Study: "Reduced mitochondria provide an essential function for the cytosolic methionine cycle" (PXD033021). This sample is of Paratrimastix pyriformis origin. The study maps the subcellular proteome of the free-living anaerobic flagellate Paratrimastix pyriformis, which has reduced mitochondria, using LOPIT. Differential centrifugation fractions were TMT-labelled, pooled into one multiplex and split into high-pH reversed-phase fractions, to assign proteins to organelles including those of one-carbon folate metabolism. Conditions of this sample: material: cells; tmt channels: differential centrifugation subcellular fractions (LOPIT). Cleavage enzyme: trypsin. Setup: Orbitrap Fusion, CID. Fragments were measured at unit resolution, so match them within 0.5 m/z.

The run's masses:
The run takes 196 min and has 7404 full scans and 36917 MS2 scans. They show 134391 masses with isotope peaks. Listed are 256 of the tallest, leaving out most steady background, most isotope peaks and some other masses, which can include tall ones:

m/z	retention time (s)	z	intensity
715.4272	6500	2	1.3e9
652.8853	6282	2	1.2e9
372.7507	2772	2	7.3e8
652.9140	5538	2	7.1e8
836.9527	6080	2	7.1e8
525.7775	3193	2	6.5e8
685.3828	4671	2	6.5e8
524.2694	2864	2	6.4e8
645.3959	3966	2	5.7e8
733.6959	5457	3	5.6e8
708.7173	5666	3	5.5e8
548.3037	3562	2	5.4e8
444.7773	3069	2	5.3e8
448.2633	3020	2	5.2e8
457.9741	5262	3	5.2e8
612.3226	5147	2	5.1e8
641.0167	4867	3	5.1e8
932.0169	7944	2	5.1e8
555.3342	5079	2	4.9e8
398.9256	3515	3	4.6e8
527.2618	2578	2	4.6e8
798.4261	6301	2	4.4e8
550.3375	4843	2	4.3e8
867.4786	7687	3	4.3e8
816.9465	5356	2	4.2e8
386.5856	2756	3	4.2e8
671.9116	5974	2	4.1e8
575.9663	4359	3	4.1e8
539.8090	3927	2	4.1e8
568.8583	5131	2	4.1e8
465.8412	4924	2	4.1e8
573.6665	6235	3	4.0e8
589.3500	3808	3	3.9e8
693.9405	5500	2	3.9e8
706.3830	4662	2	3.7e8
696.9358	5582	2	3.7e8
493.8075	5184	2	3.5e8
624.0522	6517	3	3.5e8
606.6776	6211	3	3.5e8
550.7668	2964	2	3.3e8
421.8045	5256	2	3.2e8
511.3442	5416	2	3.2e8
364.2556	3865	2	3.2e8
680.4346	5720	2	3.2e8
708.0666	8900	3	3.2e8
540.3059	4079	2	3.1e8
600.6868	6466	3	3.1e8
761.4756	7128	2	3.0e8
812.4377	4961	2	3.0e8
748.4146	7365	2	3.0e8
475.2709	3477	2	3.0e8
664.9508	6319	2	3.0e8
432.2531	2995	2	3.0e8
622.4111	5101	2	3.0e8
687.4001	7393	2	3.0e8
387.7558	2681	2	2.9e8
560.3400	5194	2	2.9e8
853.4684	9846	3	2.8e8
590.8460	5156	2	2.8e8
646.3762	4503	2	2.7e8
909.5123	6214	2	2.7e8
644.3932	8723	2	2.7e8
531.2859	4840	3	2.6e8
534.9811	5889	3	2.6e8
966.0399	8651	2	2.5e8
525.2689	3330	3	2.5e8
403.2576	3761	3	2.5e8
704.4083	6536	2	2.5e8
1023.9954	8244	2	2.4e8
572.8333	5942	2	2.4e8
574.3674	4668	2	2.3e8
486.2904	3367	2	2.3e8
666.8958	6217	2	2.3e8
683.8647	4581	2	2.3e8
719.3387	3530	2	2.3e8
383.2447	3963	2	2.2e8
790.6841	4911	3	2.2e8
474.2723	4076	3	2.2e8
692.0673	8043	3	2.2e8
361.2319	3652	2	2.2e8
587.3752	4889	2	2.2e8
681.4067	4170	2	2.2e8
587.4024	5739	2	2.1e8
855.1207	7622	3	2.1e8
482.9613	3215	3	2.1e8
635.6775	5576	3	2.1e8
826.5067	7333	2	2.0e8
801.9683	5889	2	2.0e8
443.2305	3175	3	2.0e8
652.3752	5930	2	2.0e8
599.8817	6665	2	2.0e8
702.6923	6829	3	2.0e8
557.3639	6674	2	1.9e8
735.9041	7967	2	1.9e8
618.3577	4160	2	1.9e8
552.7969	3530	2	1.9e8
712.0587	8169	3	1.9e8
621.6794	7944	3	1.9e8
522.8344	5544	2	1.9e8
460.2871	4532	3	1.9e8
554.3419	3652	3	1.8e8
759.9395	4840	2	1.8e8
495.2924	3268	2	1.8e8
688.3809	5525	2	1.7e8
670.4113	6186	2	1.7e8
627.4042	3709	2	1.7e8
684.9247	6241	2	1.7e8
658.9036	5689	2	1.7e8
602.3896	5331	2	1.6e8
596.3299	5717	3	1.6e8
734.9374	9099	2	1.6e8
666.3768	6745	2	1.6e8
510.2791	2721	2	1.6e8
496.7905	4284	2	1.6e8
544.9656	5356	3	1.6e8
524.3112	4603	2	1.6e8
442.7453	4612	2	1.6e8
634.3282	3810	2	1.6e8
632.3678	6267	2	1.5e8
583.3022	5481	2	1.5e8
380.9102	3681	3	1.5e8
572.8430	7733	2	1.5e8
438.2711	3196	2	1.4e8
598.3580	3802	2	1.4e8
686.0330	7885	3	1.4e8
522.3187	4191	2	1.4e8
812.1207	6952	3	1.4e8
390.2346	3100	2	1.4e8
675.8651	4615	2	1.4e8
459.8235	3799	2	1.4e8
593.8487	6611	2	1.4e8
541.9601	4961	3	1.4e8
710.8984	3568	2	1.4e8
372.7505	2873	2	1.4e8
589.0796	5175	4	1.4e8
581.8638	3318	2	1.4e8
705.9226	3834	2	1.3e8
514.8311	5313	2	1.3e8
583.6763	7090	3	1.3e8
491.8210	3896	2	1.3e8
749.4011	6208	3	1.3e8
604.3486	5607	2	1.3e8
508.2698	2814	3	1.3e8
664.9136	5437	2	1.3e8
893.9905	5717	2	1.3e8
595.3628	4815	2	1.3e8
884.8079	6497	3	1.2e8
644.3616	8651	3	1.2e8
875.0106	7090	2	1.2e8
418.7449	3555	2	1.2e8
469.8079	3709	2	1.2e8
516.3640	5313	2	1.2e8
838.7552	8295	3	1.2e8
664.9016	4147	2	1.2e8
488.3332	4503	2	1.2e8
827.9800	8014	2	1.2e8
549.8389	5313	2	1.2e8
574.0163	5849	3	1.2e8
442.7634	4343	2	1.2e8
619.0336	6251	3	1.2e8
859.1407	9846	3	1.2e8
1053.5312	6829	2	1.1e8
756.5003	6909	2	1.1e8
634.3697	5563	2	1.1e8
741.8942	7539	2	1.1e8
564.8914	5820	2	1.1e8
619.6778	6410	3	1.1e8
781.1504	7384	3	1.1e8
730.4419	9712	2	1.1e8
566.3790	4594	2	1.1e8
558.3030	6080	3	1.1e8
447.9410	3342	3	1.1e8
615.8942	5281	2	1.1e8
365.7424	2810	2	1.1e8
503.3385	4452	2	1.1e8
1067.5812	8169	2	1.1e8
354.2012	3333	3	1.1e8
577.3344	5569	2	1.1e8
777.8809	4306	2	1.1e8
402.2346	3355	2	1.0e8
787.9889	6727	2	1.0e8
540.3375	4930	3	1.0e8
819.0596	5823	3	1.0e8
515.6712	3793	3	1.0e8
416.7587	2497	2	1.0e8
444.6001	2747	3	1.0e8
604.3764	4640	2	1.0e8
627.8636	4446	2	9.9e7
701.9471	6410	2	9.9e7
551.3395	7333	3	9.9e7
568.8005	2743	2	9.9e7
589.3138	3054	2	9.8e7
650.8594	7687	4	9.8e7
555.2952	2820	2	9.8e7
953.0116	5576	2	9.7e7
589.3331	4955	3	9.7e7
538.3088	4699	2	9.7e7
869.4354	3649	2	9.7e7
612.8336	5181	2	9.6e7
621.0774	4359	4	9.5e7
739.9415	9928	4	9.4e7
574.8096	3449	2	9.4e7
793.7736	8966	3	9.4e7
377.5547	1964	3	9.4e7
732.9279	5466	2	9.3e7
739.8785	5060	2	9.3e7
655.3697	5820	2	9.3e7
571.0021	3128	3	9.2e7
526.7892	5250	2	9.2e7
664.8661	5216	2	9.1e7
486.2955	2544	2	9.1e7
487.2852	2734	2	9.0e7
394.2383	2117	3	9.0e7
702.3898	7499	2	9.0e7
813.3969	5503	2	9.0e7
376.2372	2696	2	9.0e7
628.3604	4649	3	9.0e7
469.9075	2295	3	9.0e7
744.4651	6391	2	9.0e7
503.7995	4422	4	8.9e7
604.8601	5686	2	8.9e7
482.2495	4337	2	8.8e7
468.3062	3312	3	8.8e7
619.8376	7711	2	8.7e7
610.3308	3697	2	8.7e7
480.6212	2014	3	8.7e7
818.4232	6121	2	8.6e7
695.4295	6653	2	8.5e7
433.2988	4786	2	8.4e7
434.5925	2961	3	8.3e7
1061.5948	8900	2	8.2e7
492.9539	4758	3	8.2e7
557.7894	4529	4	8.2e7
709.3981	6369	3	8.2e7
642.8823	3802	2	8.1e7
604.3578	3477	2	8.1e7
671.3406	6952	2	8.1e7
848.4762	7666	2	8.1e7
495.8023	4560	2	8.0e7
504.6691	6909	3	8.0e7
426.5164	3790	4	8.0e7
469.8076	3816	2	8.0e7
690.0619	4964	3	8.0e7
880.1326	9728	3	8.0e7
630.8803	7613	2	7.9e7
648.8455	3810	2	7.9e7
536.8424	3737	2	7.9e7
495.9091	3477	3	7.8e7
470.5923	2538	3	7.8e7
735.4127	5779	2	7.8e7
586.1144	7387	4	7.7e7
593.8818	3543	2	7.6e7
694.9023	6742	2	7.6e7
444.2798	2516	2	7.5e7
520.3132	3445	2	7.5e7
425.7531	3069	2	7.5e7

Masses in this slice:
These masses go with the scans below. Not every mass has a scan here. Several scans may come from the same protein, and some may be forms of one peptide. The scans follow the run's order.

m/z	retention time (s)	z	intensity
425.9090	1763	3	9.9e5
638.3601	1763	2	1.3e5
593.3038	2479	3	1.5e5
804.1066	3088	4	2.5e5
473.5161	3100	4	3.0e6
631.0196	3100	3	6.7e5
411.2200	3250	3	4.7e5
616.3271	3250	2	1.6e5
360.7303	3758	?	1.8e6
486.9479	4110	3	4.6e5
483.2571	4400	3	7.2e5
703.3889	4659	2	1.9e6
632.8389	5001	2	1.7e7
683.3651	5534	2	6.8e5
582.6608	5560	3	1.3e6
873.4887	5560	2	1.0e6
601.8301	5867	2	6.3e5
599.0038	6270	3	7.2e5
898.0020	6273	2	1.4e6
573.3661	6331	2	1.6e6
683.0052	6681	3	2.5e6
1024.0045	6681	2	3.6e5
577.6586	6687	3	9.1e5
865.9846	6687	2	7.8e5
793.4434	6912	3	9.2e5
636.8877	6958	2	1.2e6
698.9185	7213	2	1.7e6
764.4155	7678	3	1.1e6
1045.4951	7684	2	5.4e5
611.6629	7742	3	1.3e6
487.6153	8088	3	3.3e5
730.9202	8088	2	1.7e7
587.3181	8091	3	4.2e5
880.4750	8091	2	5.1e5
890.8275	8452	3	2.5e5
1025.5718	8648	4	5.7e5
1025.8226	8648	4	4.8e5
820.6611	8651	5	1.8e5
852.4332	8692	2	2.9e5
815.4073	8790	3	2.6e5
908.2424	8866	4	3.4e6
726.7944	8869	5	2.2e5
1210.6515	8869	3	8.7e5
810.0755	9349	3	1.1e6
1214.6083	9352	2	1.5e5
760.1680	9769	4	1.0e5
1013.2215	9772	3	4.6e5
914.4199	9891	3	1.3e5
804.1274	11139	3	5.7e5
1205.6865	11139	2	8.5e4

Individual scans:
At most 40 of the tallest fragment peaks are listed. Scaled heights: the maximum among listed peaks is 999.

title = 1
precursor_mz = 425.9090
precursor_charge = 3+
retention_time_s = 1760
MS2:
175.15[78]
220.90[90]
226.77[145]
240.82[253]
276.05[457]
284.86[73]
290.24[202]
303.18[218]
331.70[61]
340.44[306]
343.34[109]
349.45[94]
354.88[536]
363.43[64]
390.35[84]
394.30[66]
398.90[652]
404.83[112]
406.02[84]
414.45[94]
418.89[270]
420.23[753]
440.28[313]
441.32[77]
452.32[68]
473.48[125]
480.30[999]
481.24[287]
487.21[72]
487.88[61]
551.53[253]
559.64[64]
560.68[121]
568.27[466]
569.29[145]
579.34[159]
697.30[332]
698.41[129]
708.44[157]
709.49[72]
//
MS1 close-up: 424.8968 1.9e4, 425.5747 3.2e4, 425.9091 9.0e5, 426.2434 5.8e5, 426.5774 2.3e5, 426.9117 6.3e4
Leading candidate: [TMT6plex]-LHVEQHQR (high)
Assignments: y1+ 175.15, y3++ 220.90, b2++ 240.82, y4++ 284.86, b3++ 290.24, y2+ 303.18, b1+ 343.34, y5++ 349.45, b4++ 354.88, y6++ 398.90, b5++ 418.89, parent-H2O+++ 420.23, y3+ 440.28, y3+ iso1 441.32, a2+ 452.32, b2+ 480.30, b2+ iso1 481.24, b6++ 487.21, b7++ 551.53, y4+ 568.27, y4+ iso1 569.29, b3+ 579.34, y5+ 697.30, y5+ iso1 698.41, b4+ 708.44, b4+ iso1 709.49

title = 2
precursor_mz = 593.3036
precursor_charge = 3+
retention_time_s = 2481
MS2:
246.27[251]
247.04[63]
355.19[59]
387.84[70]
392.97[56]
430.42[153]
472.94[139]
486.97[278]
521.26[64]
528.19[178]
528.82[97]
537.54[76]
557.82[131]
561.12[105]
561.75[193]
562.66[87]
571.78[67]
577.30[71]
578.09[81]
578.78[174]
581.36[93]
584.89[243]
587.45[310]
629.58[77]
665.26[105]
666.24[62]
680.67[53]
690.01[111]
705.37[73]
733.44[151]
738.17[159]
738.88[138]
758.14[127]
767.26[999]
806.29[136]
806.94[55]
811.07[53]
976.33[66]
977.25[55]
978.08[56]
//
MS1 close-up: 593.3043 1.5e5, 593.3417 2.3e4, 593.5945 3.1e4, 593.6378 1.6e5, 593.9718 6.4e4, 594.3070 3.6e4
Leading candidate: [TMT6plex]-NPHSHGITLAC[Carbamidomethyl]DAR (fairly high)
Assignments: y2+ 246.27, b6++ 430.42, b7++ 486.97, y4+ 521.26, b8-H2O++ 528.19, b8++ 537.54, b3-NH3+ 561.12, b3+ 578.09, b9-H2O++ 584.89, parent-H2O+++ 587.45, b10++ 629.58, b4+ 665.26, y6+ 705.37, b12-H2O++ or b12-NH3++ 758.14, b12++ 767.26, y7+ 806.29, y9+ 976.33

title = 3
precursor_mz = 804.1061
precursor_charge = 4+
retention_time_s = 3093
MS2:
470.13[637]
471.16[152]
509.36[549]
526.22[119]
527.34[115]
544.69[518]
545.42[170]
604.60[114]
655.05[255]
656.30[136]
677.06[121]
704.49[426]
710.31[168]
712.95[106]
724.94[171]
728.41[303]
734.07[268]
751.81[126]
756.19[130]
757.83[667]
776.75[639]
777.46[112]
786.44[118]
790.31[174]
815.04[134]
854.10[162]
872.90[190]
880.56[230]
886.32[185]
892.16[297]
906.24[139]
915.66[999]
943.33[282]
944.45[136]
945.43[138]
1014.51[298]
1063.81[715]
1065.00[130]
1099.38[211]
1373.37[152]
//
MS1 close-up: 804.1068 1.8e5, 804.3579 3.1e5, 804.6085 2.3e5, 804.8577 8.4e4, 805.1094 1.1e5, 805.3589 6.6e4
Leading candidate: [TMT6plex]-APQPAGEHAPASVHAC[Carbamidomethyl]C[Carbamidomethyl]GTAAGAC[Carbamidomethyl]GGAPGC[Carbamidomethyl]H (high)
Assignments: y4+ 470.13, y4+ iso1 471.16, b8++ or b3-NH3+ 509.36, b3+ 526.22, b9++ 544.69, b16+++ 604.60, y7+ 655.05, y21+++ or b18+++ 677.06, b21+++ 757.83, b22+++ 776.75, b14++ 790.31, y8+ 815.04, b24+++ 854.10, b25+++ 872.90, b7+ 880.56, y9+ or y18++ 886.32, b16++ 906.24, b27+++ 915.66, y10+ 943.33, y10+ iso1 944.45, y11+ or b18++ 1014.51, y22++ 1063.81, y23++ 1099.38

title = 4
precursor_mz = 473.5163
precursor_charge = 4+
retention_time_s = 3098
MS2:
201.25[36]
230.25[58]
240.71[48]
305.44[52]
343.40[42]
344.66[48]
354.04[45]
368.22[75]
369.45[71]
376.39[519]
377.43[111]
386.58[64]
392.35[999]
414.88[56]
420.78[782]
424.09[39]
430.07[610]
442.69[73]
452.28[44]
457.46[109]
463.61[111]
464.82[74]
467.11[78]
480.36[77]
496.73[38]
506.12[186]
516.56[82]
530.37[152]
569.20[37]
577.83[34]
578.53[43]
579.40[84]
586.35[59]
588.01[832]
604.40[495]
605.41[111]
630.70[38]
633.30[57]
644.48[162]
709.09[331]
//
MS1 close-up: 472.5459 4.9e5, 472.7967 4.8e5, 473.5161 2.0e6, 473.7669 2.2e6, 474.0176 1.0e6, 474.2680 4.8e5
Leading candidate: [TMT6plex]-IHEQQGHDIEVK[TMT6plex] (high)
Assignments: b1+ 343.40, y1+ 376.39, y1+ iso1 377.43, b8+++ 392.35, b9+++ 430.07, a2+ 452.28, y2-H2O+ 457.46, b2+ 480.36, b11+++ 506.12, b7++ 530.37, y8++ 577.83, y3-H2O+ 586.35, b8++ 588.01, y3+ 604.40, y3+ iso1 605.41, b9++ 644.48, b10++ 709.09

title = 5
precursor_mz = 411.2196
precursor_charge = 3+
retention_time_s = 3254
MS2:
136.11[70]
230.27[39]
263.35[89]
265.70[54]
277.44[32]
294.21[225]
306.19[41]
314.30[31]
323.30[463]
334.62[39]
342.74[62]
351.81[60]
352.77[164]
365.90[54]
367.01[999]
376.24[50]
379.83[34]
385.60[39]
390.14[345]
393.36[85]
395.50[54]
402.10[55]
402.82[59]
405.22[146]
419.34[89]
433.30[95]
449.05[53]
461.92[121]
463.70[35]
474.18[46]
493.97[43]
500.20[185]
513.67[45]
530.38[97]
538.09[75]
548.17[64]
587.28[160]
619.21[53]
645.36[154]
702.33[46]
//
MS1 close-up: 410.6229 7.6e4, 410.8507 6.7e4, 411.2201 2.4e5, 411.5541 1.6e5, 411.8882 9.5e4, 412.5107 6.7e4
Leading candidate: [TMT6plex]-HYGPEIMR (high)
Assignments: Imm-Y 136.11, b3++ 294.21, y2+ 306.19, y5++ 323.30, y6++ 351.81, b1+ 367.01, parent-H2O+++ 405.22, y3+ 419.34, y7++ 433.30, b6++ 463.70, b2+ 530.38, y4+ 548.17, b3+ 587.28, y5+ 645.36, y6+ 702.33

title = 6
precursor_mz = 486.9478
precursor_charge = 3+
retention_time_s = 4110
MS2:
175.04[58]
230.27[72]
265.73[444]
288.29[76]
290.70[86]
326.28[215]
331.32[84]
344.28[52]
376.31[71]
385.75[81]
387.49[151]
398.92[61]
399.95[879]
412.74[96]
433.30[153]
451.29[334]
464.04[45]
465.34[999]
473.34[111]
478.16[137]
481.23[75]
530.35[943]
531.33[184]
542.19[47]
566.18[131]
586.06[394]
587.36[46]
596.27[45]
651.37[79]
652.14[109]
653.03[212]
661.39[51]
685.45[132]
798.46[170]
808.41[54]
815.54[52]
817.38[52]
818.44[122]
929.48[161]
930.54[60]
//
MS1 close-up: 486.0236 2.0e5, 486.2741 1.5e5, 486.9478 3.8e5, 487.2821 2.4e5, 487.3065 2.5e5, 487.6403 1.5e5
Leading candidate: [TMT6plex]-NHVAFMPGK[TMT6plex] (high)
Assignments: y3++ 265.73, b3++ 290.70, b4++ 326.28, y4++ 331.32, b1+ 344.28, y1+ 376.31, b5++ 399.95, y2+ 433.30, b6++ 465.34, b2+ 481.23, y3+ 530.35, y3+ iso1 531.33, b8++ 542.19, b4+ 651.37, y4+ 661.39, b5+ 798.46, y5+ 808.41, b6+ 929.48, b6+ iso1 930.54

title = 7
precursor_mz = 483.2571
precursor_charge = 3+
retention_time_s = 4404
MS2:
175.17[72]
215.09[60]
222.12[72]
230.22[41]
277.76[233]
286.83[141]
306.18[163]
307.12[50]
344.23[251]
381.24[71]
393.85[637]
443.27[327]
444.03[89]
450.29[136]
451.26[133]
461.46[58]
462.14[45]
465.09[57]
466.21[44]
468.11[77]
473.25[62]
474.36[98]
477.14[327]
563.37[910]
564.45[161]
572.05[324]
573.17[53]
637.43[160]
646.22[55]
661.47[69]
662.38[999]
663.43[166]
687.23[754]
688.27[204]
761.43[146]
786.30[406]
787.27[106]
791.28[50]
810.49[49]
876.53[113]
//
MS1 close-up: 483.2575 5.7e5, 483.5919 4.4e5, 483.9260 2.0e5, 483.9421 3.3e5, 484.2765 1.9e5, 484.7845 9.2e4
Leading candidate: [TMT6plex]-GYLVVDEHMR (high)
Assignments: y1+ 175.17, y3++ 222.12, y4++ 286.83, y2+ 306.18, y5++ 344.23, b5++ 381.24, y6++ 393.85, y3+ or y7++ 443.27, b2+ 450.29, parent-H2O+++ 477.14, b3+ 563.37, b3+ iso1 564.45, b8++ or y4+ 572.05, b9++ 637.43, b4+ 662.38, b4+ iso1 663.43, y5+ 687.23, y5+ iso1 688.27, b5+ 761.43, y6+ 786.30, y6+ iso1 787.27, b6+ 876.53

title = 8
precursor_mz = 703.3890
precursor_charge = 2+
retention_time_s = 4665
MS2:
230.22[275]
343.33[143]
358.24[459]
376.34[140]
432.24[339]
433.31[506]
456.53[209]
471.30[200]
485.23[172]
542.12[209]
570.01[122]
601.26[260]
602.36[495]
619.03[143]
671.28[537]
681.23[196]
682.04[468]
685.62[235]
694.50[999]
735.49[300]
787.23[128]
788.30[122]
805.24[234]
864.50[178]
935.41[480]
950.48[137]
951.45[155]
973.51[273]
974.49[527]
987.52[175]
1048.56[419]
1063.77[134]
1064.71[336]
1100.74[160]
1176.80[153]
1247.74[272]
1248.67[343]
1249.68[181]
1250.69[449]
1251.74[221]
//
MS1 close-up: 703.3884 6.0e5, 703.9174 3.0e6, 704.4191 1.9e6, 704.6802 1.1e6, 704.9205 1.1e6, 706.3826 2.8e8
Leading candidate: [TMT6plex]-QLAETQSLMR (medium)
Assignments: b1+ 358.24, b2+ 471.30, b4+ 671.28, parent-H2O++ 694.50, y6+ 735.49, y7+ 864.50, y8+ 935.41, b7+ 987.52, y9+ 1048.56, b8+ 1100.74

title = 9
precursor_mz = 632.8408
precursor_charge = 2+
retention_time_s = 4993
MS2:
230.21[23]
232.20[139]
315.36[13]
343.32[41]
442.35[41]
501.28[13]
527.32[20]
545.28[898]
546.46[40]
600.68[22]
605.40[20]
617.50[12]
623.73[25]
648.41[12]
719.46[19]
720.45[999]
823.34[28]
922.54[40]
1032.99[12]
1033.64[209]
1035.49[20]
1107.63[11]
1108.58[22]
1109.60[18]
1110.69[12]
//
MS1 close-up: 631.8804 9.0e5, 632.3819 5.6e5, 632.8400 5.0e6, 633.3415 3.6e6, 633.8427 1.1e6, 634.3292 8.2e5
Leading candidate: [TMT6plex]-LVYDPTDGR (high)
Assignments: y2+ 232.20, b1+ 343.32, b2+ 442.35, y5-H2O+ 527.32, y5+ 545.28, y5+ iso1 546.46, b3+ 605.40, parent-H2O++ 623.73, b4+ 720.45, y7+ 823.34, y8+ 922.54, b7+ 1033.64

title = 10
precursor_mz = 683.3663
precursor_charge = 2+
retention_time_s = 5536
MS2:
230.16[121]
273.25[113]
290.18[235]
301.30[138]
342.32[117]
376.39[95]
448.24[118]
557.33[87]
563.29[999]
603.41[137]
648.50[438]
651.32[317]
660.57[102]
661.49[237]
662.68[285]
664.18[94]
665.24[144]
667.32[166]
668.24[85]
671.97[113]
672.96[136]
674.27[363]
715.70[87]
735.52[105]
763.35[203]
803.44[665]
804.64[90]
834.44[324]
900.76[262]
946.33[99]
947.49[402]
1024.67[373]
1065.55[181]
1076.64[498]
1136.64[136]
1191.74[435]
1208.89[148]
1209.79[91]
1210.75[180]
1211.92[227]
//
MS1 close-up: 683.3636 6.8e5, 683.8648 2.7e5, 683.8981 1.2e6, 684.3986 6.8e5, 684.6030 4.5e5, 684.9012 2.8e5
Leading candidate: [TMT6plex]-AFDTVALEDR (high)
Assignments: a1+ 273.25, y2+ 290.18, b1+ 301.30, b2+ 448.24, b3+ 563.29, y5+ 603.41, parent-H2O++ 674.27, b5+ 763.35, y7+ 803.44, y7+ iso1 804.64, b6+ 834.44, b7+ 947.49, y9+ 1065.55, b8+ 1076.64, b9+ 1191.74

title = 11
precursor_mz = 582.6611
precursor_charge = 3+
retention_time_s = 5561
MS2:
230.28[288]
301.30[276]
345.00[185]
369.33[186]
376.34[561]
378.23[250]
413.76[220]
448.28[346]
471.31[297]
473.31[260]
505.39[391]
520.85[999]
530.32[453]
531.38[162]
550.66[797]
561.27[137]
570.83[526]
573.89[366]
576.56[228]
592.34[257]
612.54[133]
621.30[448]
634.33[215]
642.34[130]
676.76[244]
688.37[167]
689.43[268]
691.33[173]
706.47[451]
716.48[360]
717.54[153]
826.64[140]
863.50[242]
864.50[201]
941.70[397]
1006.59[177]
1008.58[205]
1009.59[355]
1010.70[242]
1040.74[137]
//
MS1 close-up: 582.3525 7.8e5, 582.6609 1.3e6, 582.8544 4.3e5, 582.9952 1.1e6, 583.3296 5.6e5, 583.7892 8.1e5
Leading candidate: [TMT6plex]-DPVTIADVNSEK[TMT6plex] (high)
Assignments: y1+ 376.34, b6++ 413.76, b7++ 471.31, y2+ 505.39, b8++ 520.85, y3+ 592.34, b10-H2O++ 612.54, b10++ 621.30, b4+ 642.34, y4-H2O+ 688.37, y4-NH3+ 689.43, y4+ 706.47, b6+ 826.64, b7+ 941.70, b8+ 1040.74

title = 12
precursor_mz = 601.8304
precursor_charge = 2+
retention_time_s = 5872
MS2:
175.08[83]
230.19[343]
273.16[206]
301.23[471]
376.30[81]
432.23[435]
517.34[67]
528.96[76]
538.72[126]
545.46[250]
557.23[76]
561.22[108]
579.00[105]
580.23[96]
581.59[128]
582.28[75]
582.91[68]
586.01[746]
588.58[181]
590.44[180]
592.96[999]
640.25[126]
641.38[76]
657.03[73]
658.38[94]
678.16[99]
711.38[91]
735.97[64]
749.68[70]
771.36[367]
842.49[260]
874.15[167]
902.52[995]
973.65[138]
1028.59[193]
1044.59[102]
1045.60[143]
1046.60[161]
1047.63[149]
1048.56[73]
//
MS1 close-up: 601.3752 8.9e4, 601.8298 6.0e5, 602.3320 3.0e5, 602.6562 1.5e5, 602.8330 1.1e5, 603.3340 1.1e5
Leading candidate: [TMT6plex]-APFPEAWR (high)
Assignments: y1+ 175.08, a1+ 273.16, b1+ 301.23, y3+ 432.23, a3+ 517.34, b3+ 545.46, y4+ 561.22, parent-H2O++ 592.96, y5-H2O+ 640.25, y5+ 658.38, b5+ 771.36, b6+ 842.49, y7+ 902.52, b7+ 1028.59

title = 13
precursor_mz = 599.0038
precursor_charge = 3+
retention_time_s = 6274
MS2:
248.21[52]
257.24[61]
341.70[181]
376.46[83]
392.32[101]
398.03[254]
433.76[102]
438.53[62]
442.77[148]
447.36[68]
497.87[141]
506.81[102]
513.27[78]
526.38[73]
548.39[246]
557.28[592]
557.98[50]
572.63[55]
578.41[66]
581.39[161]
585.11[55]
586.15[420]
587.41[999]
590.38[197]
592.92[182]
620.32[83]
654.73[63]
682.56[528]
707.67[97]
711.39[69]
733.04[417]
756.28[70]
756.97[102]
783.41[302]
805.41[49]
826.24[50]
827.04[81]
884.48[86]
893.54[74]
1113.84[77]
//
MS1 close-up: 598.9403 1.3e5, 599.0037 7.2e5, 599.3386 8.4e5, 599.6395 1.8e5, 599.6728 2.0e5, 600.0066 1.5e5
Leading candidate: [TMT6plex]-LYNYTQTPPTLVR (high)
Assignments: y2-NH3+ 257.24, y6++ 341.70, y7++ 392.32, b5++ 442.77, y8-H2O++ 447.36, b6-H2O++ or y9-H2O++ 497.87, y9++ or b6++ 506.81, b7-H2O++ 548.39, b7++ 557.28, b3+ 620.32, y6+ 682.56, b4+ or y7+ 783.41, b5+ 884.48, y8-H2O+ 893.54

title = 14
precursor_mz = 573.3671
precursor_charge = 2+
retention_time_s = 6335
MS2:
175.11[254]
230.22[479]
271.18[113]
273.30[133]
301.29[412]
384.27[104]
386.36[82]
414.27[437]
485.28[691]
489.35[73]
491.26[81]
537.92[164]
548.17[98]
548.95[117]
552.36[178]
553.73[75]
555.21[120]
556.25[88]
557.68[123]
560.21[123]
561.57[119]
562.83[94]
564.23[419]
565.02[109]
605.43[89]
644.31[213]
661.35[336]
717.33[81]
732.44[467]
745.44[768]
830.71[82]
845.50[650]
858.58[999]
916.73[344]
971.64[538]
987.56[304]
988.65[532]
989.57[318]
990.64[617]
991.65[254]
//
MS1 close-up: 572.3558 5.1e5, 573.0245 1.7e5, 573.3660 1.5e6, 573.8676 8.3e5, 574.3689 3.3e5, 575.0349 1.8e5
Leading candidate: [TMT6plex]-ALAPYLLR (high)
Assignments: y1+ 175.11, y2-NH3+ 271.18, a1+ 273.30, b1+ 301.29, y3-NH3+ 384.27, a2+ 386.36, b2+ 414.27, b3+ 485.28, y5-NH3+ 644.31, y5+ 661.35, y6+ 732.44, b5+ 745.44, y7+ 845.50, b6+ 858.58, b7+ 971.64

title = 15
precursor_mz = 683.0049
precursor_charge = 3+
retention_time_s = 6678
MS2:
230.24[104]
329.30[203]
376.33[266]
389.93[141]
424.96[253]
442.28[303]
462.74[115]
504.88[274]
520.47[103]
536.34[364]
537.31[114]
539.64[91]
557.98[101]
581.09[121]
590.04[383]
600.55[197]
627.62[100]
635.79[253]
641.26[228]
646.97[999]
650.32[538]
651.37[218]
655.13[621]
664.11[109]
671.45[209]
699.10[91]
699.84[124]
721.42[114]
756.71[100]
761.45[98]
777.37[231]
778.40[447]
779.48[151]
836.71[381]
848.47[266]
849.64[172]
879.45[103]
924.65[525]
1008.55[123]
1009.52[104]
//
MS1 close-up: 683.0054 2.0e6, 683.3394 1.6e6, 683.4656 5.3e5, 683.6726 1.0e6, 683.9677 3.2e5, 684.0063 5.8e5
Leading candidate: [TMT6plex]-LFGMVAC[Carbamidomethyl]C[Carbamidomethyl]TGANC[Carbamidomethyl]K[TMT6plex] (high)
Assignments: y1+ 376.33, y5++ 389.93, b7++ 504.88, y7++ 520.47, y2+ 536.34, y2+ iso1 537.31, y8++ 600.55, y9++ or b9++ 635.79, y3+ 650.32, y3+ iso1 651.37, b10-H2O++ 655.13, b10++ 664.11, y4+ 721.42, b5+ 777.37, y5+ 778.40, b13++ 836.71, b6+ 848.47, b6+ iso1 849.64, y6+ 879.45, b7+ 1008.55

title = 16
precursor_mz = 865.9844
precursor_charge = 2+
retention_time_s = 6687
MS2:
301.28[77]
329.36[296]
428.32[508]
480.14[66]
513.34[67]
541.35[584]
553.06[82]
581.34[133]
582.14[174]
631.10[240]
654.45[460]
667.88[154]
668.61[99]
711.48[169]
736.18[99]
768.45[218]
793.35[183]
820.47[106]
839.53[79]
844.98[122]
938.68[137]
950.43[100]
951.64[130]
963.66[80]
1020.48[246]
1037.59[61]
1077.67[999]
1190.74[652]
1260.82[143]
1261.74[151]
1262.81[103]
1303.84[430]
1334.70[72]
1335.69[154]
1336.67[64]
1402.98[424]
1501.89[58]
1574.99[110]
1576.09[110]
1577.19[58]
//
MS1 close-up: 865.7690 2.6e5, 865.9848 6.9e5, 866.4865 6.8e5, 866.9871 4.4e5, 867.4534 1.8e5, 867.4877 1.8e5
Leading candidate: [TMT6plex]-VVIIGGVAGGMAC[Carbamidomethyl]AAR (high)
Assignments: a1+ 301.28, b1+ 329.36, b2+ 428.32, a3+ 513.34, b3+ 541.35, b4+ 654.45, b5+ 711.48, y7+ 736.18, b6+ 768.45, y8+ 793.35, a7+ 839.53, b8+ 938.68, y11+ 1020.48, y12+ 1077.67, y13+ 1190.74, y14+ 1303.84, y15+ 1402.98

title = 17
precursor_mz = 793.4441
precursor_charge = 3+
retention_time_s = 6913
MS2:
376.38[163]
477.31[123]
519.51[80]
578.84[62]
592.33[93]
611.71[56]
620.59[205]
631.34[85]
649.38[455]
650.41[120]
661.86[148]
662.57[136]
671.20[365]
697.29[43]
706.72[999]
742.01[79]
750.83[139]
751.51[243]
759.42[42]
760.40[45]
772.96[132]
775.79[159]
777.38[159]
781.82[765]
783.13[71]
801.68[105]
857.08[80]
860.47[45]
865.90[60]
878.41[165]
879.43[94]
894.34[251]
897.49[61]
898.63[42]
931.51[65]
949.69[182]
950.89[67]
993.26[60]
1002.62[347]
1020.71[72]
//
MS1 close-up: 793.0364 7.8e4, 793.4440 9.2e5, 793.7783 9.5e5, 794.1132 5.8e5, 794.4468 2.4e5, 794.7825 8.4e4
Leading candidate: [TMT6plex]-IEGIALASATTTAATQGDTK[TMT6plex] (high)
Assignments: y1+ 376.38, y2+ 477.31, b10++ 578.84, y3+ 592.33, y10++ 611.71, b11-H2O++ 620.59, y4-H2O+ 631.34, y4+ 649.38, y4+ iso1 650.41, y11++ 662.57, b12-H2O++ 671.20, b13-H2O++ 706.72, b14++ 750.83, y5-H2O+ 759.42, y5-NH3+ 760.40, y5+ 777.38, b15++ 801.68, y6+ 878.41, y6+ iso1 879.43, b17++ 894.34, b7+ 897.49, b7+ iso1 898.63, y7-H2O+ 931.51

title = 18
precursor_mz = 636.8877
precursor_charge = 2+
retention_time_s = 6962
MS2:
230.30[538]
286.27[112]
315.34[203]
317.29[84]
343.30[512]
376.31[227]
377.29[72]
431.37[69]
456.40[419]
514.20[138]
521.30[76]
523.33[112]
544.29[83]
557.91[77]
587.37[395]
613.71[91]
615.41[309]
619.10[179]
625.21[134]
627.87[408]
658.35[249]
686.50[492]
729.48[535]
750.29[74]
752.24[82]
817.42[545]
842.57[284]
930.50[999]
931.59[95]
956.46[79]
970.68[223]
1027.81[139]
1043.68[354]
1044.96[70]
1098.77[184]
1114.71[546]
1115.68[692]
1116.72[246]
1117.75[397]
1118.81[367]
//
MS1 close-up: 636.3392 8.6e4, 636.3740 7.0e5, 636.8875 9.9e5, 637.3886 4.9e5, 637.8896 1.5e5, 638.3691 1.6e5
Leading candidate: [TMT6plex]-LLMAALQGAR (high)
Assignments: y3-NH3+ 286.27, a1+ 315.34, b1+ 343.30, y4+ 431.37, b2+ 456.40, y5+ 544.29, b3+ 587.37, y6+ 615.41, parent-H2O++ 627.87, b4+ 658.35, y7+ 686.50, b5+ 729.48, y8+ 817.42, b6+ 842.57, y9+ 930.50, y9+ iso1 931.59, b7+ 970.68, b9+ 1098.77

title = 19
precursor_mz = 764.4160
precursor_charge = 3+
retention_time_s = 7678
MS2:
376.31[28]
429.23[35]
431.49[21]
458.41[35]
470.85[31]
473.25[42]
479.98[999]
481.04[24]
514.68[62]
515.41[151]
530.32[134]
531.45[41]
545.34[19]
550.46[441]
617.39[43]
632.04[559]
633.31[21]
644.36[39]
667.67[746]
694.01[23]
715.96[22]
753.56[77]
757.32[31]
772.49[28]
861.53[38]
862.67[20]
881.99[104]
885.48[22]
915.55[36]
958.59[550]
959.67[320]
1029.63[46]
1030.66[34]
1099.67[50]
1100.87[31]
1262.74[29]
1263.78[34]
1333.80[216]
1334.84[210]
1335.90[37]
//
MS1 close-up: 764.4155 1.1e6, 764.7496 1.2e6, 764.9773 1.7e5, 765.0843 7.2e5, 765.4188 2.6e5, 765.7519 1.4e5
Leading candidate: [TMT6plex]-DLEQAELAYAPPFSGPK[TMT6plex] (high)
Assignments: y1+ 376.31, y6++ 431.49, b2+ 458.41, y2+ 473.25, y7++ 479.98, y8++ 515.41, y3+ 530.32, y3+ iso1 531.45, b8++ 550.46, y4+ 617.39, b9++ 632.04, b10++ 667.67, b11++ 715.96, y12++ 753.56, y6+ 861.53, y6+ iso1 862.67, b6+ 915.55, y7+ 958.59, y7+ iso1 959.67, y8+ 1029.63, y8+ iso1 1030.66, b8+ 1099.67, b9+ 1262.74, y10+ 1263.78, b10+ 1333.80, b10+ iso1 1334.84

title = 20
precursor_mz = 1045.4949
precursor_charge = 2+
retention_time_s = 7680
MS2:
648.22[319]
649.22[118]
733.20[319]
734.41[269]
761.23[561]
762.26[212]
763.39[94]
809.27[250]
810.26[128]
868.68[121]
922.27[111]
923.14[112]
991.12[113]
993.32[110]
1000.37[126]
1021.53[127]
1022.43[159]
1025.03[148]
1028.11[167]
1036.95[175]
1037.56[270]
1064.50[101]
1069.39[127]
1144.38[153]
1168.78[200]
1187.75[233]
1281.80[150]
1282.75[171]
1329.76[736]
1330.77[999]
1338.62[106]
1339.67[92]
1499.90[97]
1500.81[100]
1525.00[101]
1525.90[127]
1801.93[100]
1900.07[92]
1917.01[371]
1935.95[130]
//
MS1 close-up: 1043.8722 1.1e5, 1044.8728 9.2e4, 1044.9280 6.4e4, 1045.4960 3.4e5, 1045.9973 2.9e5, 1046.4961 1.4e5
Leading candidate: [TMT6plex]-SNC[Carbamidomethyl]GLPYFIGGEFEDR (high)
Assignments: b4+ 648.22, b4+ iso1 649.22, b5+ 761.23, b5+ iso1 762.26, y7+ 809.27, y7+ iso1 810.26, y8+ 922.27, b7+ 1021.53, y9+ 1069.39, b8+ 1168.78, b9+ 1281.80, y11+ 1329.76, b10+ 1338.62, b10+ iso1 1339.67, y13+ 1499.90, y13+ iso1 1500.81

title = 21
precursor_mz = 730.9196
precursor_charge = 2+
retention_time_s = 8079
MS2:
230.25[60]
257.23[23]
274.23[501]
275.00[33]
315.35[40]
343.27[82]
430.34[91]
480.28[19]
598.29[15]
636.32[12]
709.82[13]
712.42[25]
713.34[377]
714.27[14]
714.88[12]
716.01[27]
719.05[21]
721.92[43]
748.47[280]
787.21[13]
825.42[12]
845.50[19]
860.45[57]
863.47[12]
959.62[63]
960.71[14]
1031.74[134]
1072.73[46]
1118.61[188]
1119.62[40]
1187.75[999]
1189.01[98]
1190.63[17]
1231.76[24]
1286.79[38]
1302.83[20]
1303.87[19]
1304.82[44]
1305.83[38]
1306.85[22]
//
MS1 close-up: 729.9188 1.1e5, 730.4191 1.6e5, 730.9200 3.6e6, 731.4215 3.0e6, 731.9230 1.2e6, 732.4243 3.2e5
Leading candidate: [TMT6plex]-ISPADFVLDVR (high)
Assignments: y2-NH3+ 257.23, y2+ 274.23, a1+ 315.35, b1+ 343.27, b2+ 430.34, b5+ 713.34, b5+ iso1 714.27, parent-H2O++ 721.92, y6+ 748.47, y7-H2O+ 845.50, b6+ 860.45, b7+ 959.62, b7+ iso1 960.71, y9+ 1031.74, b8+ 1072.73, y10+ 1118.61, y10+ iso1 1119.62, b9+ 1187.75, b10+ 1286.79

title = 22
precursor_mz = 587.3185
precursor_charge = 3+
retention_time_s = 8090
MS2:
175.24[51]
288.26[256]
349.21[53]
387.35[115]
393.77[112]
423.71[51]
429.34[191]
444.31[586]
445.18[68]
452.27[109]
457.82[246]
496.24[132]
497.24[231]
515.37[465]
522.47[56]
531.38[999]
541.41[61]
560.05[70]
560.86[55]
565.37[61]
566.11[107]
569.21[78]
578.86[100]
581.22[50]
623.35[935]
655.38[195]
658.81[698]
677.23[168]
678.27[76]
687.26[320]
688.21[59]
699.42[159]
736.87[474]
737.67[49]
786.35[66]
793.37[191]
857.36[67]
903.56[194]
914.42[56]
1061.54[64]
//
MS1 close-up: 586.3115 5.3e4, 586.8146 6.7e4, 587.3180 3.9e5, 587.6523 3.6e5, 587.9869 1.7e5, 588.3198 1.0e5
Leading candidate: [TMT6plex]-DPVNMAGM[Oxidation]LAAGVLR (high)
Assignments: y1+ 175.24, y2+ 288.26, y3+ 387.35, b5++ 393.77, y8++ 423.71, b6++ 429.34, y4+ 444.31, y4+ iso1 445.18, y9++ 452.27, b7++ 457.82, y5+ 515.37, b8-H2O++ 522.47, b8++ 531.38, b3+ 541.41, b9-H2O++ 578.86, b10++ 623.35, b4+ 655.38, b11++ 658.81, b12++ 687.26, y7+ 699.42, b13++ 736.87, b5+ 786.35, b14++ 793.37, b6+ 857.36, y9+ 903.56, b7+ 914.42, b8+ 1061.54

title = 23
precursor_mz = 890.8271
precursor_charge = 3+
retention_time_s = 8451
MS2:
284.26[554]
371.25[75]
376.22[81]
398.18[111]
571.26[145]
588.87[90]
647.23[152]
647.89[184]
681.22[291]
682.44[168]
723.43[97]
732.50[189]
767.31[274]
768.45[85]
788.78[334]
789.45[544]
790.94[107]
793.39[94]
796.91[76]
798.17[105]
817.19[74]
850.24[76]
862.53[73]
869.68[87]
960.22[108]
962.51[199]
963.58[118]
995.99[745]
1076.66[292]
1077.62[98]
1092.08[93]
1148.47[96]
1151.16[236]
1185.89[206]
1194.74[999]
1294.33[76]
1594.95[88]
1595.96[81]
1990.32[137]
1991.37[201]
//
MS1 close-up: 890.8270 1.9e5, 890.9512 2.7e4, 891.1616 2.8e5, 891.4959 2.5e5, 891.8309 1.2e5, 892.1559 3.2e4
Leading candidate: [TMT6plex]-GAAAAPVPTATGVSTINPLAPAAASPPA (fairly high)
Assignments: y3+ 284.26, y4+ 371.25, b5+ 571.26, y8+ 681.22, b15-H2O++ 732.50, b7+ 767.31, b7+ iso1 768.45, b16-H2O++ 788.78, b16++ 798.17, b19++ 960.22, y11+ 962.51, y11+ iso1 963.58, b20++ 995.99, y12+ 1076.66, y12+ iso1 1077.62, b12+ 1194.74, b16+ 1594.95, b16+ iso1 1595.96, b20+ 1990.32, b20+ iso1 1991.37

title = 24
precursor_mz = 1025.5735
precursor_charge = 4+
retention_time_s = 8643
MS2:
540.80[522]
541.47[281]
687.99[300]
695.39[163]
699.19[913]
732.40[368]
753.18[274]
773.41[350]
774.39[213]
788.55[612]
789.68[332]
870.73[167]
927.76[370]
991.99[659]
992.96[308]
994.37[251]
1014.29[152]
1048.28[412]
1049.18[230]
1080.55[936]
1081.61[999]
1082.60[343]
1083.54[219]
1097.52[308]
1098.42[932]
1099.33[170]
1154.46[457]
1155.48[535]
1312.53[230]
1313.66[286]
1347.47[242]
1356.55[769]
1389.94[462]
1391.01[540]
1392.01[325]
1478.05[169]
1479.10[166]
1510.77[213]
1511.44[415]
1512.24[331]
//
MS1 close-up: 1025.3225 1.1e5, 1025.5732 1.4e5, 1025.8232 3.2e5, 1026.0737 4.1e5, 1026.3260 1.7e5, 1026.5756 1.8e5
Leading candidate: [TMT6plex]-K[TMT6plex]LVTGETGEMAYDQLVISTGASPIVPPLPGLPHPR (fairly high)
Assignments: y10++ 540.80, y13++ 695.39, b10++ 753.18, y7+ 773.41, y7+ iso1 774.39, b11++ 788.55, b13++ 927.76, y20-H2O++ or y20-NH3++ 994.37, b15++ or y30+++ 1048.28, y10+ 1080.55, b16++ 1097.52, b17++ 1154.46, b21++ 1312.53, y13+ 1389.94, b25++ 1510.77

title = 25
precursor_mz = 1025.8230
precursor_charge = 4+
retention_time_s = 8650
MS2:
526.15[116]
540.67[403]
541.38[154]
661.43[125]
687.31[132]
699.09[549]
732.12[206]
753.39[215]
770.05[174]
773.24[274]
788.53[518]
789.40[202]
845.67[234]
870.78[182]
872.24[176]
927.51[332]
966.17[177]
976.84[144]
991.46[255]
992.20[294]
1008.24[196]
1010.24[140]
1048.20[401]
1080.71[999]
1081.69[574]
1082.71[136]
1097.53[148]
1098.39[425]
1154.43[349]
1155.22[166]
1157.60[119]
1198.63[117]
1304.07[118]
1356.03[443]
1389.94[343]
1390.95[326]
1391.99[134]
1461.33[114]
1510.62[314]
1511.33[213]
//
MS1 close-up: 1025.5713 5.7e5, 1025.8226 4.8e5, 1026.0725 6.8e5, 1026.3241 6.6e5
Leading candidate: [TMT6plex]-K[TMT6plex]LVTGETGEMAYDQLVISTGASPIVPPLPGLPHPR selected as M+1 (fairly high)
Assignments: b10++ 753.39, b11++ 788.53, b13++ 927.51, b14++ 991.46, b15++ 1048.20, y10+ 1080.71, y10+ iso1 1081.69, b16++ 1097.53, b17++ 1154.43, b22++ 1356.03, y13+ 1389.94, y13+ iso1 1390.95, b25++ 1510.62

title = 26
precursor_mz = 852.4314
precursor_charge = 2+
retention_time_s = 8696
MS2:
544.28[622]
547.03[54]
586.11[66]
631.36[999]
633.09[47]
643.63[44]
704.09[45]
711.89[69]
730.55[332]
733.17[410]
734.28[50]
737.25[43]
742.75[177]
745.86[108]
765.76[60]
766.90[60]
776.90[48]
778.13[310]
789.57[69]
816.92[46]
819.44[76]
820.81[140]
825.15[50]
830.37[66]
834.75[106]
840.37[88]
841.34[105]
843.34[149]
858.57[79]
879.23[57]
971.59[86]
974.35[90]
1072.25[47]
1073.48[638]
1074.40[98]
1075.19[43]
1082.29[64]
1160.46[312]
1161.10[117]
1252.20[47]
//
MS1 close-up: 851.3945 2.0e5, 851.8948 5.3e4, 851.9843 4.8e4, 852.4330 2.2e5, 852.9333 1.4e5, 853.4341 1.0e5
Leading candidate: [Acetyl]-MEEDWLQVSPAK[TMT6plex] (high)
Assignments: y3+ 544.28, b4+ 547.03, y4+ 631.36, y5+ 730.55, b5+ 733.17, b5+ iso1 734.28, parent-H2O++ 843.34, y6+ 858.57, y7+ 971.59, b7+ 974.35, b8+ 1073.48, b8+ iso1 1074.40, b9+ 1160.46

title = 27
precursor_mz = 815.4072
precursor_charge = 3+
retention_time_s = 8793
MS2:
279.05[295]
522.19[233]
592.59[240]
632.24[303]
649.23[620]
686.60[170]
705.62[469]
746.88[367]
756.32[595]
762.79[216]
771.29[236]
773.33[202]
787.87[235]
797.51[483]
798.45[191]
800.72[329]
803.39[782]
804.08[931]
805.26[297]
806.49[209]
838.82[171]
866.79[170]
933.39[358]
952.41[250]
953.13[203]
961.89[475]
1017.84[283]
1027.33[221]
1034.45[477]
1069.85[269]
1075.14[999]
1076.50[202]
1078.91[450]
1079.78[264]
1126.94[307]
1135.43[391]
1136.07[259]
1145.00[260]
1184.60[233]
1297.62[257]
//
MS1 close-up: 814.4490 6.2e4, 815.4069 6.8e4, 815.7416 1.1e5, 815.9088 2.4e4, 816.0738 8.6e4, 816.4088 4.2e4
Leading candidate: [TMT6plex]-M[Oxidation]VPYGDEFLLTC[Carbamidomethyl]AEDGLIR (fairly high)
Assignments: b9++ 649.23, b10++ 705.62, b11++ 756.32, y7+ 773.33, y8+ 933.39, y9+ or y18++ 1034.45, b17++ 1078.91, b18++ 1135.43, b8+ 1184.60, b9+ 1297.62

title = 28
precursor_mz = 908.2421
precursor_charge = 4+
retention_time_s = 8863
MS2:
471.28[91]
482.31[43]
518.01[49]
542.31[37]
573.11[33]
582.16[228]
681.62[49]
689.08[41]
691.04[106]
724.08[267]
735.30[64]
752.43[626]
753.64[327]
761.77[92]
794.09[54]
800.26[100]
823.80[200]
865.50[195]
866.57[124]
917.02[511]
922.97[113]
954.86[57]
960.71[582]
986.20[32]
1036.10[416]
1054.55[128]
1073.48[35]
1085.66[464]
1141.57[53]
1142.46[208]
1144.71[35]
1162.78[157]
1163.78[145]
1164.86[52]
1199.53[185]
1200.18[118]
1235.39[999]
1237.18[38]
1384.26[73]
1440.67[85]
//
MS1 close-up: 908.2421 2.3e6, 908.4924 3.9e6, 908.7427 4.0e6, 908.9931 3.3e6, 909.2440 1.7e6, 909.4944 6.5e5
Leading candidate: [TMT6plex]-TSDPAVYAVGDAIQTHDVVLDAPTVLPLAGPAAR (fairly high)
Assignments: y5+ 471.28, y6+ 542.31, y12++ 582.16, y8+ 752.43, y9+ 865.50, y9+ iso1 866.57, b17++ 986.20, b20++ 1141.57, y12-H2O+ 1144.71, y12+ 1162.78, y12+ iso1 1163.78, b21++ 1199.53

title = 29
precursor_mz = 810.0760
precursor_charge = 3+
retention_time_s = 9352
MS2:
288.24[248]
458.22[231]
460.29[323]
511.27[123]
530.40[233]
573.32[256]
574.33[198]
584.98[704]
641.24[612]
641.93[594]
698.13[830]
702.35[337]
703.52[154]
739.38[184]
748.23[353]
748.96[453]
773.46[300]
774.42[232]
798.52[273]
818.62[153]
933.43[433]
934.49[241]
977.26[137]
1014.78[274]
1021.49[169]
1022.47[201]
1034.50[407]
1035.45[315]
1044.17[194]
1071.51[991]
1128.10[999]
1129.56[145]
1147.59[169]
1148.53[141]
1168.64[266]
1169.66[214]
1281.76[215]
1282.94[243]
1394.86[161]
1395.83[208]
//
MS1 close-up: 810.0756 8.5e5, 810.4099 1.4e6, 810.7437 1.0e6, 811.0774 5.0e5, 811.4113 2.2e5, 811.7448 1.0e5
Against scan 27, the neutral mass is about 15.99 Da lighter. Shared peaks include that scan's y7+ and y8+. Moved by the same mass, divided by the ion's charge: scan 27's b8+ to 1168.64, b9+ to 1281.76, b9++ to 641.24, b11++ to 748.23.
Leading candidate: [TMT6plex]-MVPYGDEFLLTC[Carbamidomethyl]AEDGLIR (high)
Assignments: y2+ 288.24, y4+ 458.22, b2+ 460.29, b7++ 511.27, y5+ 573.32, b8++ 584.98, b9++ 641.24, b10++ 698.13, y6+ 702.35, y6+ iso1 703.52, b11-H2O++ 739.38, b11++ 748.23, y7+ 773.46, y8+ 933.43, y8+ iso1 934.49, b16++ 1014.78, b7+ 1021.49, y9+ or y18++ 1034.50, b17++ 1071.51, y10-H2O+ 1129.56, y10+ 1147.59, y10+ iso1 1148.53, b8+ 1168.64, b8+ iso1 1169.66, b9+ 1281.76, b10+ 1394.86

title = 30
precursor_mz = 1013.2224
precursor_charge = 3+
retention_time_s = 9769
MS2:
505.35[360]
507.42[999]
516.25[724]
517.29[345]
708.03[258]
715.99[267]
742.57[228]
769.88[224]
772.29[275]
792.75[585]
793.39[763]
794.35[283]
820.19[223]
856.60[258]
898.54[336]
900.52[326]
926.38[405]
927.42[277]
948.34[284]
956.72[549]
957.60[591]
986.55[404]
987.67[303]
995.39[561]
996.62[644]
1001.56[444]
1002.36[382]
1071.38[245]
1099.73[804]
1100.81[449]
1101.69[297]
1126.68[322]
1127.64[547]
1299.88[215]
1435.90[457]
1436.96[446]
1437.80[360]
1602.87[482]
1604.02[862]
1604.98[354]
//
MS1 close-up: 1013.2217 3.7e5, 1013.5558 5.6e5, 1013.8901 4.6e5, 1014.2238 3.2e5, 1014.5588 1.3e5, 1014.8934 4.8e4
Leading candidate: [TMT6plex]-QFPGLTIIGEESTPVILPPSSEPMLR (fairly high)
Assignments: b2+ 505.35, y9++ 507.42, y4+ 516.25, b11++ 708.03, b5+ 772.29, b6-NH3+ 856.60, b16++ 956.72, b7+ 986.55, b7+ iso1 987.67, b8+ 1099.73, b8+ iso1 1100.81, y10+ 1126.68, y13+ 1435.90, y13+ iso1 1436.96, b13+ 1602.87

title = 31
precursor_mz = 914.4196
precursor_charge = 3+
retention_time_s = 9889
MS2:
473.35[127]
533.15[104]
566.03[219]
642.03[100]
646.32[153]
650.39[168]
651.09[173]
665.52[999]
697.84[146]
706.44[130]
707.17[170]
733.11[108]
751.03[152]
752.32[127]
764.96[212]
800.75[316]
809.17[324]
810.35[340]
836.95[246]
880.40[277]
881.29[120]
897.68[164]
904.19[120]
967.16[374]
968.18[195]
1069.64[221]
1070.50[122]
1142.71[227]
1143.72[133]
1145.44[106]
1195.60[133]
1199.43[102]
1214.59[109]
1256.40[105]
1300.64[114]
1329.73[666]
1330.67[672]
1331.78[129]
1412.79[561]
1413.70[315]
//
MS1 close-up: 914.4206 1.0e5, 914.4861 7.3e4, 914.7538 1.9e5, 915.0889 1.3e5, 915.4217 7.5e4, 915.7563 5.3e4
Compared with scan 20, this peptide measures about 651.26 Da heavier. Recurring here: scan 20's y7+, y9+ and y11+. Moved by the same mass: that scan's b5+ to 1412.79 (b11+ here).
Leading candidate: [TMT6plex]-GPDFSFSN[Deamidated]C[Carbamidomethyl]GLPYFIGGEFEDR (low)
Assignments: y4+ 566.03, b4+ 646.32, b10++ 650.39, y11++ 665.52, b11-H2O++ 697.84, b11++ 707.17, y6+ 752.32, y7+ 809.17, b13++ 836.95, b6+ 880.40, b6+ iso1 881.29, b15++ 967.16, y9+ 1069.64, y9+ iso1 1070.50, y10-H2O+ or a9+ 1214.59, y11+ 1329.73, y11+ iso1 1330.67, b11+ 1412.79, b11+ iso1 1413.70

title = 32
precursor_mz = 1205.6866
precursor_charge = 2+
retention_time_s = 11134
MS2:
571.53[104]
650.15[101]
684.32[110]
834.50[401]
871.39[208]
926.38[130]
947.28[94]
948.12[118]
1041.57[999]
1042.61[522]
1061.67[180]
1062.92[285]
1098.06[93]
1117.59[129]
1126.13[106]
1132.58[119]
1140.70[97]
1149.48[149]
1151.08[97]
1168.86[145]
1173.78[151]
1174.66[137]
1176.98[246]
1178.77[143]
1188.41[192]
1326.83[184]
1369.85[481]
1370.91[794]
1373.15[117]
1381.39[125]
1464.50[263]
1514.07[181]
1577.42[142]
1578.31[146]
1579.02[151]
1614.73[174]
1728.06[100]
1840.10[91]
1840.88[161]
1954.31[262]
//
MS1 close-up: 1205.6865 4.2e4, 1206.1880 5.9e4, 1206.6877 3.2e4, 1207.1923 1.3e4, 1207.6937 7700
Leading candidate: [TMT6plex]-LDLLLEDPVLLLPESASSTR (fairly high)
Assignments: b3+ 571.53, b4+ 684.32, y8+ 834.50, b7+ 1041.57, b7+ iso1 1042.61, y11+ 1173.78, y11+ iso1 1174.66, y13+ 1369.85, y17+ 1840.10

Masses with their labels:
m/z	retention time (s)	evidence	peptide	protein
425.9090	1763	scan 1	[TMT6plex]-LHVEQHQR	VPS13-like middle region domain-containing protein (A0ABQ8UDX8)
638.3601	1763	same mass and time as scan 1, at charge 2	[TMT6plex]-LHVEQHQR	VPS13-like middle region domain-containing protein (A0ABQ8UDX8)
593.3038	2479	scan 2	[TMT6plex]-NPHSHGITLAC[Carbamidomethyl]DAR	VPS13-like middle region domain-containing protein (A0ABQ8UDX8)
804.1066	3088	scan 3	[TMT6plex]-APQPAGEHAPASVHAC[Carbamidomethyl]C[Carbamidomethyl]GTAAGAC[Carbamidomethyl]GGAPGC[Carbamidomethyl]H	Coenzyme A disulfide reductase (A0ABQ8U5N0)
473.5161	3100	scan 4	[TMT6plex]-IHEQQGHDIEVK[TMT6plex]	3'(2'),5'-bisphosphate nucleotidase (A0ABQ8UJY9)
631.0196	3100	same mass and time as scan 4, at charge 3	[TMT6plex]-IHEQQGHDIEVK[TMT6plex]	3'(2'),5'-bisphosphate nucleotidase (A0ABQ8UJY9)
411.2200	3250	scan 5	[TMT6plex]-HYGPEIMR	UPF0160 protein C27H6.8 (A0ABQ8UJ46)
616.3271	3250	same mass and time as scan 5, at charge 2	[TMT6plex]-HYGPEIMR	UPF0160 protein C27H6.8 (A0ABQ8UJ46)
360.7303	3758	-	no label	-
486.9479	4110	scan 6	[TMT6plex]-NHVAFMPGK[TMT6plex]	Coenzyme A disulfide reductase (A0ABQ8U5N0)
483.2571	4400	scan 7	[TMT6plex]-GYLVVDEHMR	Coenzyme A disulfide reductase (A0ABQ8U5N0)
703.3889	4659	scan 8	[TMT6plex]-QLAETQSLMR (uncertain)	VPS13-like middle region domain-containing protein (A0ABQ8UDX8), if the peptide is right
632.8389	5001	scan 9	[TMT6plex]-LVYDPTDGR	Coenzyme A disulfide reductase (A0ABQ8U5N0)
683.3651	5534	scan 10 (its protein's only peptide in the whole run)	[TMT6plex]-AFDTVALEDR	CHY zinc finger protein (A0ABQ8UQS5) (rests on one peptide)
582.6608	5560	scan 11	[TMT6plex]-DPVTIADVNSEK[TMT6plex]	3'(2'),5'-bisphosphate nucleotidase (A0ABQ8UJY9)
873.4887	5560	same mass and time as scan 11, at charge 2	[TMT6plex]-DPVTIADVNSEK[TMT6plex]	3'(2'),5'-bisphosphate nucleotidase (A0ABQ8UJY9)
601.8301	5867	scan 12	[TMT6plex]-APFPEAWR	UPF0160 protein C27H6.8 (A0ABQ8UJ46)
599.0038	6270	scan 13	[TMT6plex]-LYNYTQTPPTLVR	Coatomer subunit delta (CopD) (A0ABQ8UIF6)
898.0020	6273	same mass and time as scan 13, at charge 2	[TMT6plex]-LYNYTQTPPTLVR	Coatomer subunit delta (CopD) (A0ABQ8UIF6)
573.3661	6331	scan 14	[TMT6plex]-ALAPYLLR	VPS13-like middle region domain-containing protein (A0ABQ8UDX8)
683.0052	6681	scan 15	[TMT6plex]-LFGMVAC[Carbamidomethyl]C[Carbamidomethyl]TGANC[Carbamidomethyl]K[TMT6plex]	Coenzyme A disulfide reductase (A0ABQ8U5N0)
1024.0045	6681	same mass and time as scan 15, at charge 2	[TMT6plex]-LFGMVAC[Carbamidomethyl]C[Carbamidomethyl]TGANC[Carbamidomethyl]K[TMT6plex]	Coenzyme A disulfide reductase (A0ABQ8U5N0)
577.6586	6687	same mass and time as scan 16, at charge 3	[TMT6plex]-VVIIGGVAGGMAC[Carbamidomethyl]AAR	Coenzyme A disulfide reductase (A0ABQ8U5N0)
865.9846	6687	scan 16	[TMT6plex]-VVIIGGVAGGMAC[Carbamidomethyl]AAR	Coenzyme A disulfide reductase (A0ABQ8U5N0)
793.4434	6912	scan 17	[TMT6plex]-IEGIALASATTTAATQGDTK[TMT6plex]	VPS13-like middle region domain-containing protein (A0ABQ8UDX8)
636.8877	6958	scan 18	[TMT6plex]-LLMAALQGAR	VPS13-like middle region domain-containing protein (A0ABQ8UDX8)
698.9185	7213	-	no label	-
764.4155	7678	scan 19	[TMT6plex]-DLEQAELAYAPPFSGPK[TMT6plex]	Coenzyme A disulfide reductase (A0ABQ8U5N0)
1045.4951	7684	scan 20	[TMT6plex]-SNC[Carbamidomethyl]GLPYFIGGEFEDR	Coenzyme A disulfide reductase (A0ABQ8U5N0)
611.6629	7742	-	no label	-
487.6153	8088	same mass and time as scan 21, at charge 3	[TMT6plex]-ISPADFVLDVR	Coenzyme A disulfide reductase (A0ABQ8U5N0)
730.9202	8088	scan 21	[TMT6plex]-ISPADFVLDVR	Coenzyme A disulfide reductase (A0ABQ8U5N0)
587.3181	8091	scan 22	[TMT6plex]-DPVNMAGM[Oxidation]LAAGVLR	Coenzyme A disulfide reductase (A0ABQ8U5N0)
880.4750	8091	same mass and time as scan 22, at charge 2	[TMT6plex]-DPVNMAGM[Oxidation]LAAGVLR	Coenzyme A disulfide reductase (A0ABQ8U5N0)
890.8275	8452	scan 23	[TMT6plex]-GAAAAPVPTATGVSTINPLAPAAASPPA	Potassium voltage-gated channel subfamily B member 2 (A0ABQ8UW41)
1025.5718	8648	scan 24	[TMT6plex]-K[TMT6plex]LVTGETGEMAYDQLVISTGASPIVPPLPGLPHPR	Coenzyme A disulfide reductase (A0ABQ8U5N0)
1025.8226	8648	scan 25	[TMT6plex]-K[TMT6plex]LVTGETGEMAYDQLVISTGASPIVPPLPGLPHPR selected as M+1	Coenzyme A disulfide reductase (A0ABQ8U5N0)
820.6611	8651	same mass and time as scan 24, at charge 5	[TMT6plex]-K[TMT6plex]LVTGETGEMAYDQLVISTGASPIVPPLPGLPHPR	Coenzyme A disulfide reductase (A0ABQ8U5N0)
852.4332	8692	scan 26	[Acetyl]-MEEDWLQVSPAK[TMT6plex]	Potassium voltage-gated channel subfamily B member 2 (A0ABQ8UW41)
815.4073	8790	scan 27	[TMT6plex]-M[Oxidation]VPYGDEFLLTC[Carbamidomethyl]AEDGLIR	Coatomer subunit delta (CopD) (A0ABQ8UIF6)
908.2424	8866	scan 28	[TMT6plex]-TSDPAVYAVGDAIQTHDVVLDAPTVLPLAGPAAR	Coenzyme A disulfide reductase (A0ABQ8U5N0)
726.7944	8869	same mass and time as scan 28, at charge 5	[TMT6plex]-TSDPAVYAVGDAIQTHDVVLDAPTVLPLAGPAAR	Coenzyme A disulfide reductase (A0ABQ8U5N0)
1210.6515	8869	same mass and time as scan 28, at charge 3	[TMT6plex]-TSDPAVYAVGDAIQTHDVVLDAPTVLPLAGPAAR	Coenzyme A disulfide reductase (A0ABQ8U5N0)
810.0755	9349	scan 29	[TMT6plex]-MVPYGDEFLLTC[Carbamidomethyl]AEDGLIR	Coatomer subunit delta (CopD) (A0ABQ8UIF6)
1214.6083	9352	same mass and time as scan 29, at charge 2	[TMT6plex]-MVPYGDEFLLTC[Carbamidomethyl]AEDGLIR	Coatomer subunit delta (CopD) (A0ABQ8UIF6)
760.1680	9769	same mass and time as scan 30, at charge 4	[TMT6plex]-QFPGLTIIGEESTPVILPPSSEPMLR	3'(2'),5'-bisphosphate nucleotidase (A0ABQ8UJY9)
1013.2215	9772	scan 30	[TMT6plex]-QFPGLTIIGEESTPVILPPSSEPMLR	3'(2'),5'-bisphosphate nucleotidase (A0ABQ8UJY9)
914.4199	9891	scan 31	[TMT6plex]-GPDFSFSN[Deamidated]C[Carbamidomethyl]GLPYFIGGEFEDR (uncertain)	Coenzyme A disulfide reductase (A0ABQ8U5N0), if the peptide is right
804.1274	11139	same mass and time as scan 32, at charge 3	[TMT6plex]-LDLLLEDPVLLLPESASSTR	VPS13-like middle region domain-containing protein (A0ABQ8UDX8)
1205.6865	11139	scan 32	[TMT6plex]-LDLLLEDPVLLLPESASSTR	VPS13-like middle region domain-containing protein (A0ABQ8UDX8)

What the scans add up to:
- Scans 1, 2, 14, 17, 18 and 32: 6 peptides of VPS13-like middle region domain-containing protein (PAPYR_8520, A0ABQ8UDX8). These scans cover residues 408-417, 473-480, 552-571, 612-631, 1087-1100 and 1603-1610 of its 1712 residues. Scan 8 may belong here too.
- Scans 3, 6, 7, 9, 15, 16, 19, 20, 21, 22, 24, 25 and 28: 12 peptides of Coenzyme A disulfide reductase (PAPYR_10563, A0ABQ8U5N0). These scans cover residues 8-23, 45-60, 99-133, 325-368, 395-408, 426-434, 441-449, 481-512, 523-533 and 617-647 of its 647 residues. Scan 31 may belong here too.
- Scans 4, 11 and 30: 3 peptides of 3'(2'),5'-bisphosphate nucleotidase (PAPYR_5503, A0ABQ8UJY9). These scans cover residues 25-36, 43-54 and 63-88 of its 309 residues.
- Scans 5 and 12: 2 peptides of UPF0160 protein C27H6.8 (PAPYR_5828, A0ABQ8UJ46). These scans cover residues 95-102 and 283-290 of its 338 residues.
- Scans 13, 27 and 29: 2 peptides of Coatomer subunit delta (CopD) (PAPYR_8079, A0ABQ8UIF6). These scans cover residues 123-135 and 321-339 of its 507 residues.
- Scans 23 and 26: 2 peptides of Potassium voltage-gated channel subfamily B member 2 (PAPYR_943, A0ABQ8UW41). These scans cover residues 1-12 and 395-422 of its 422 residues.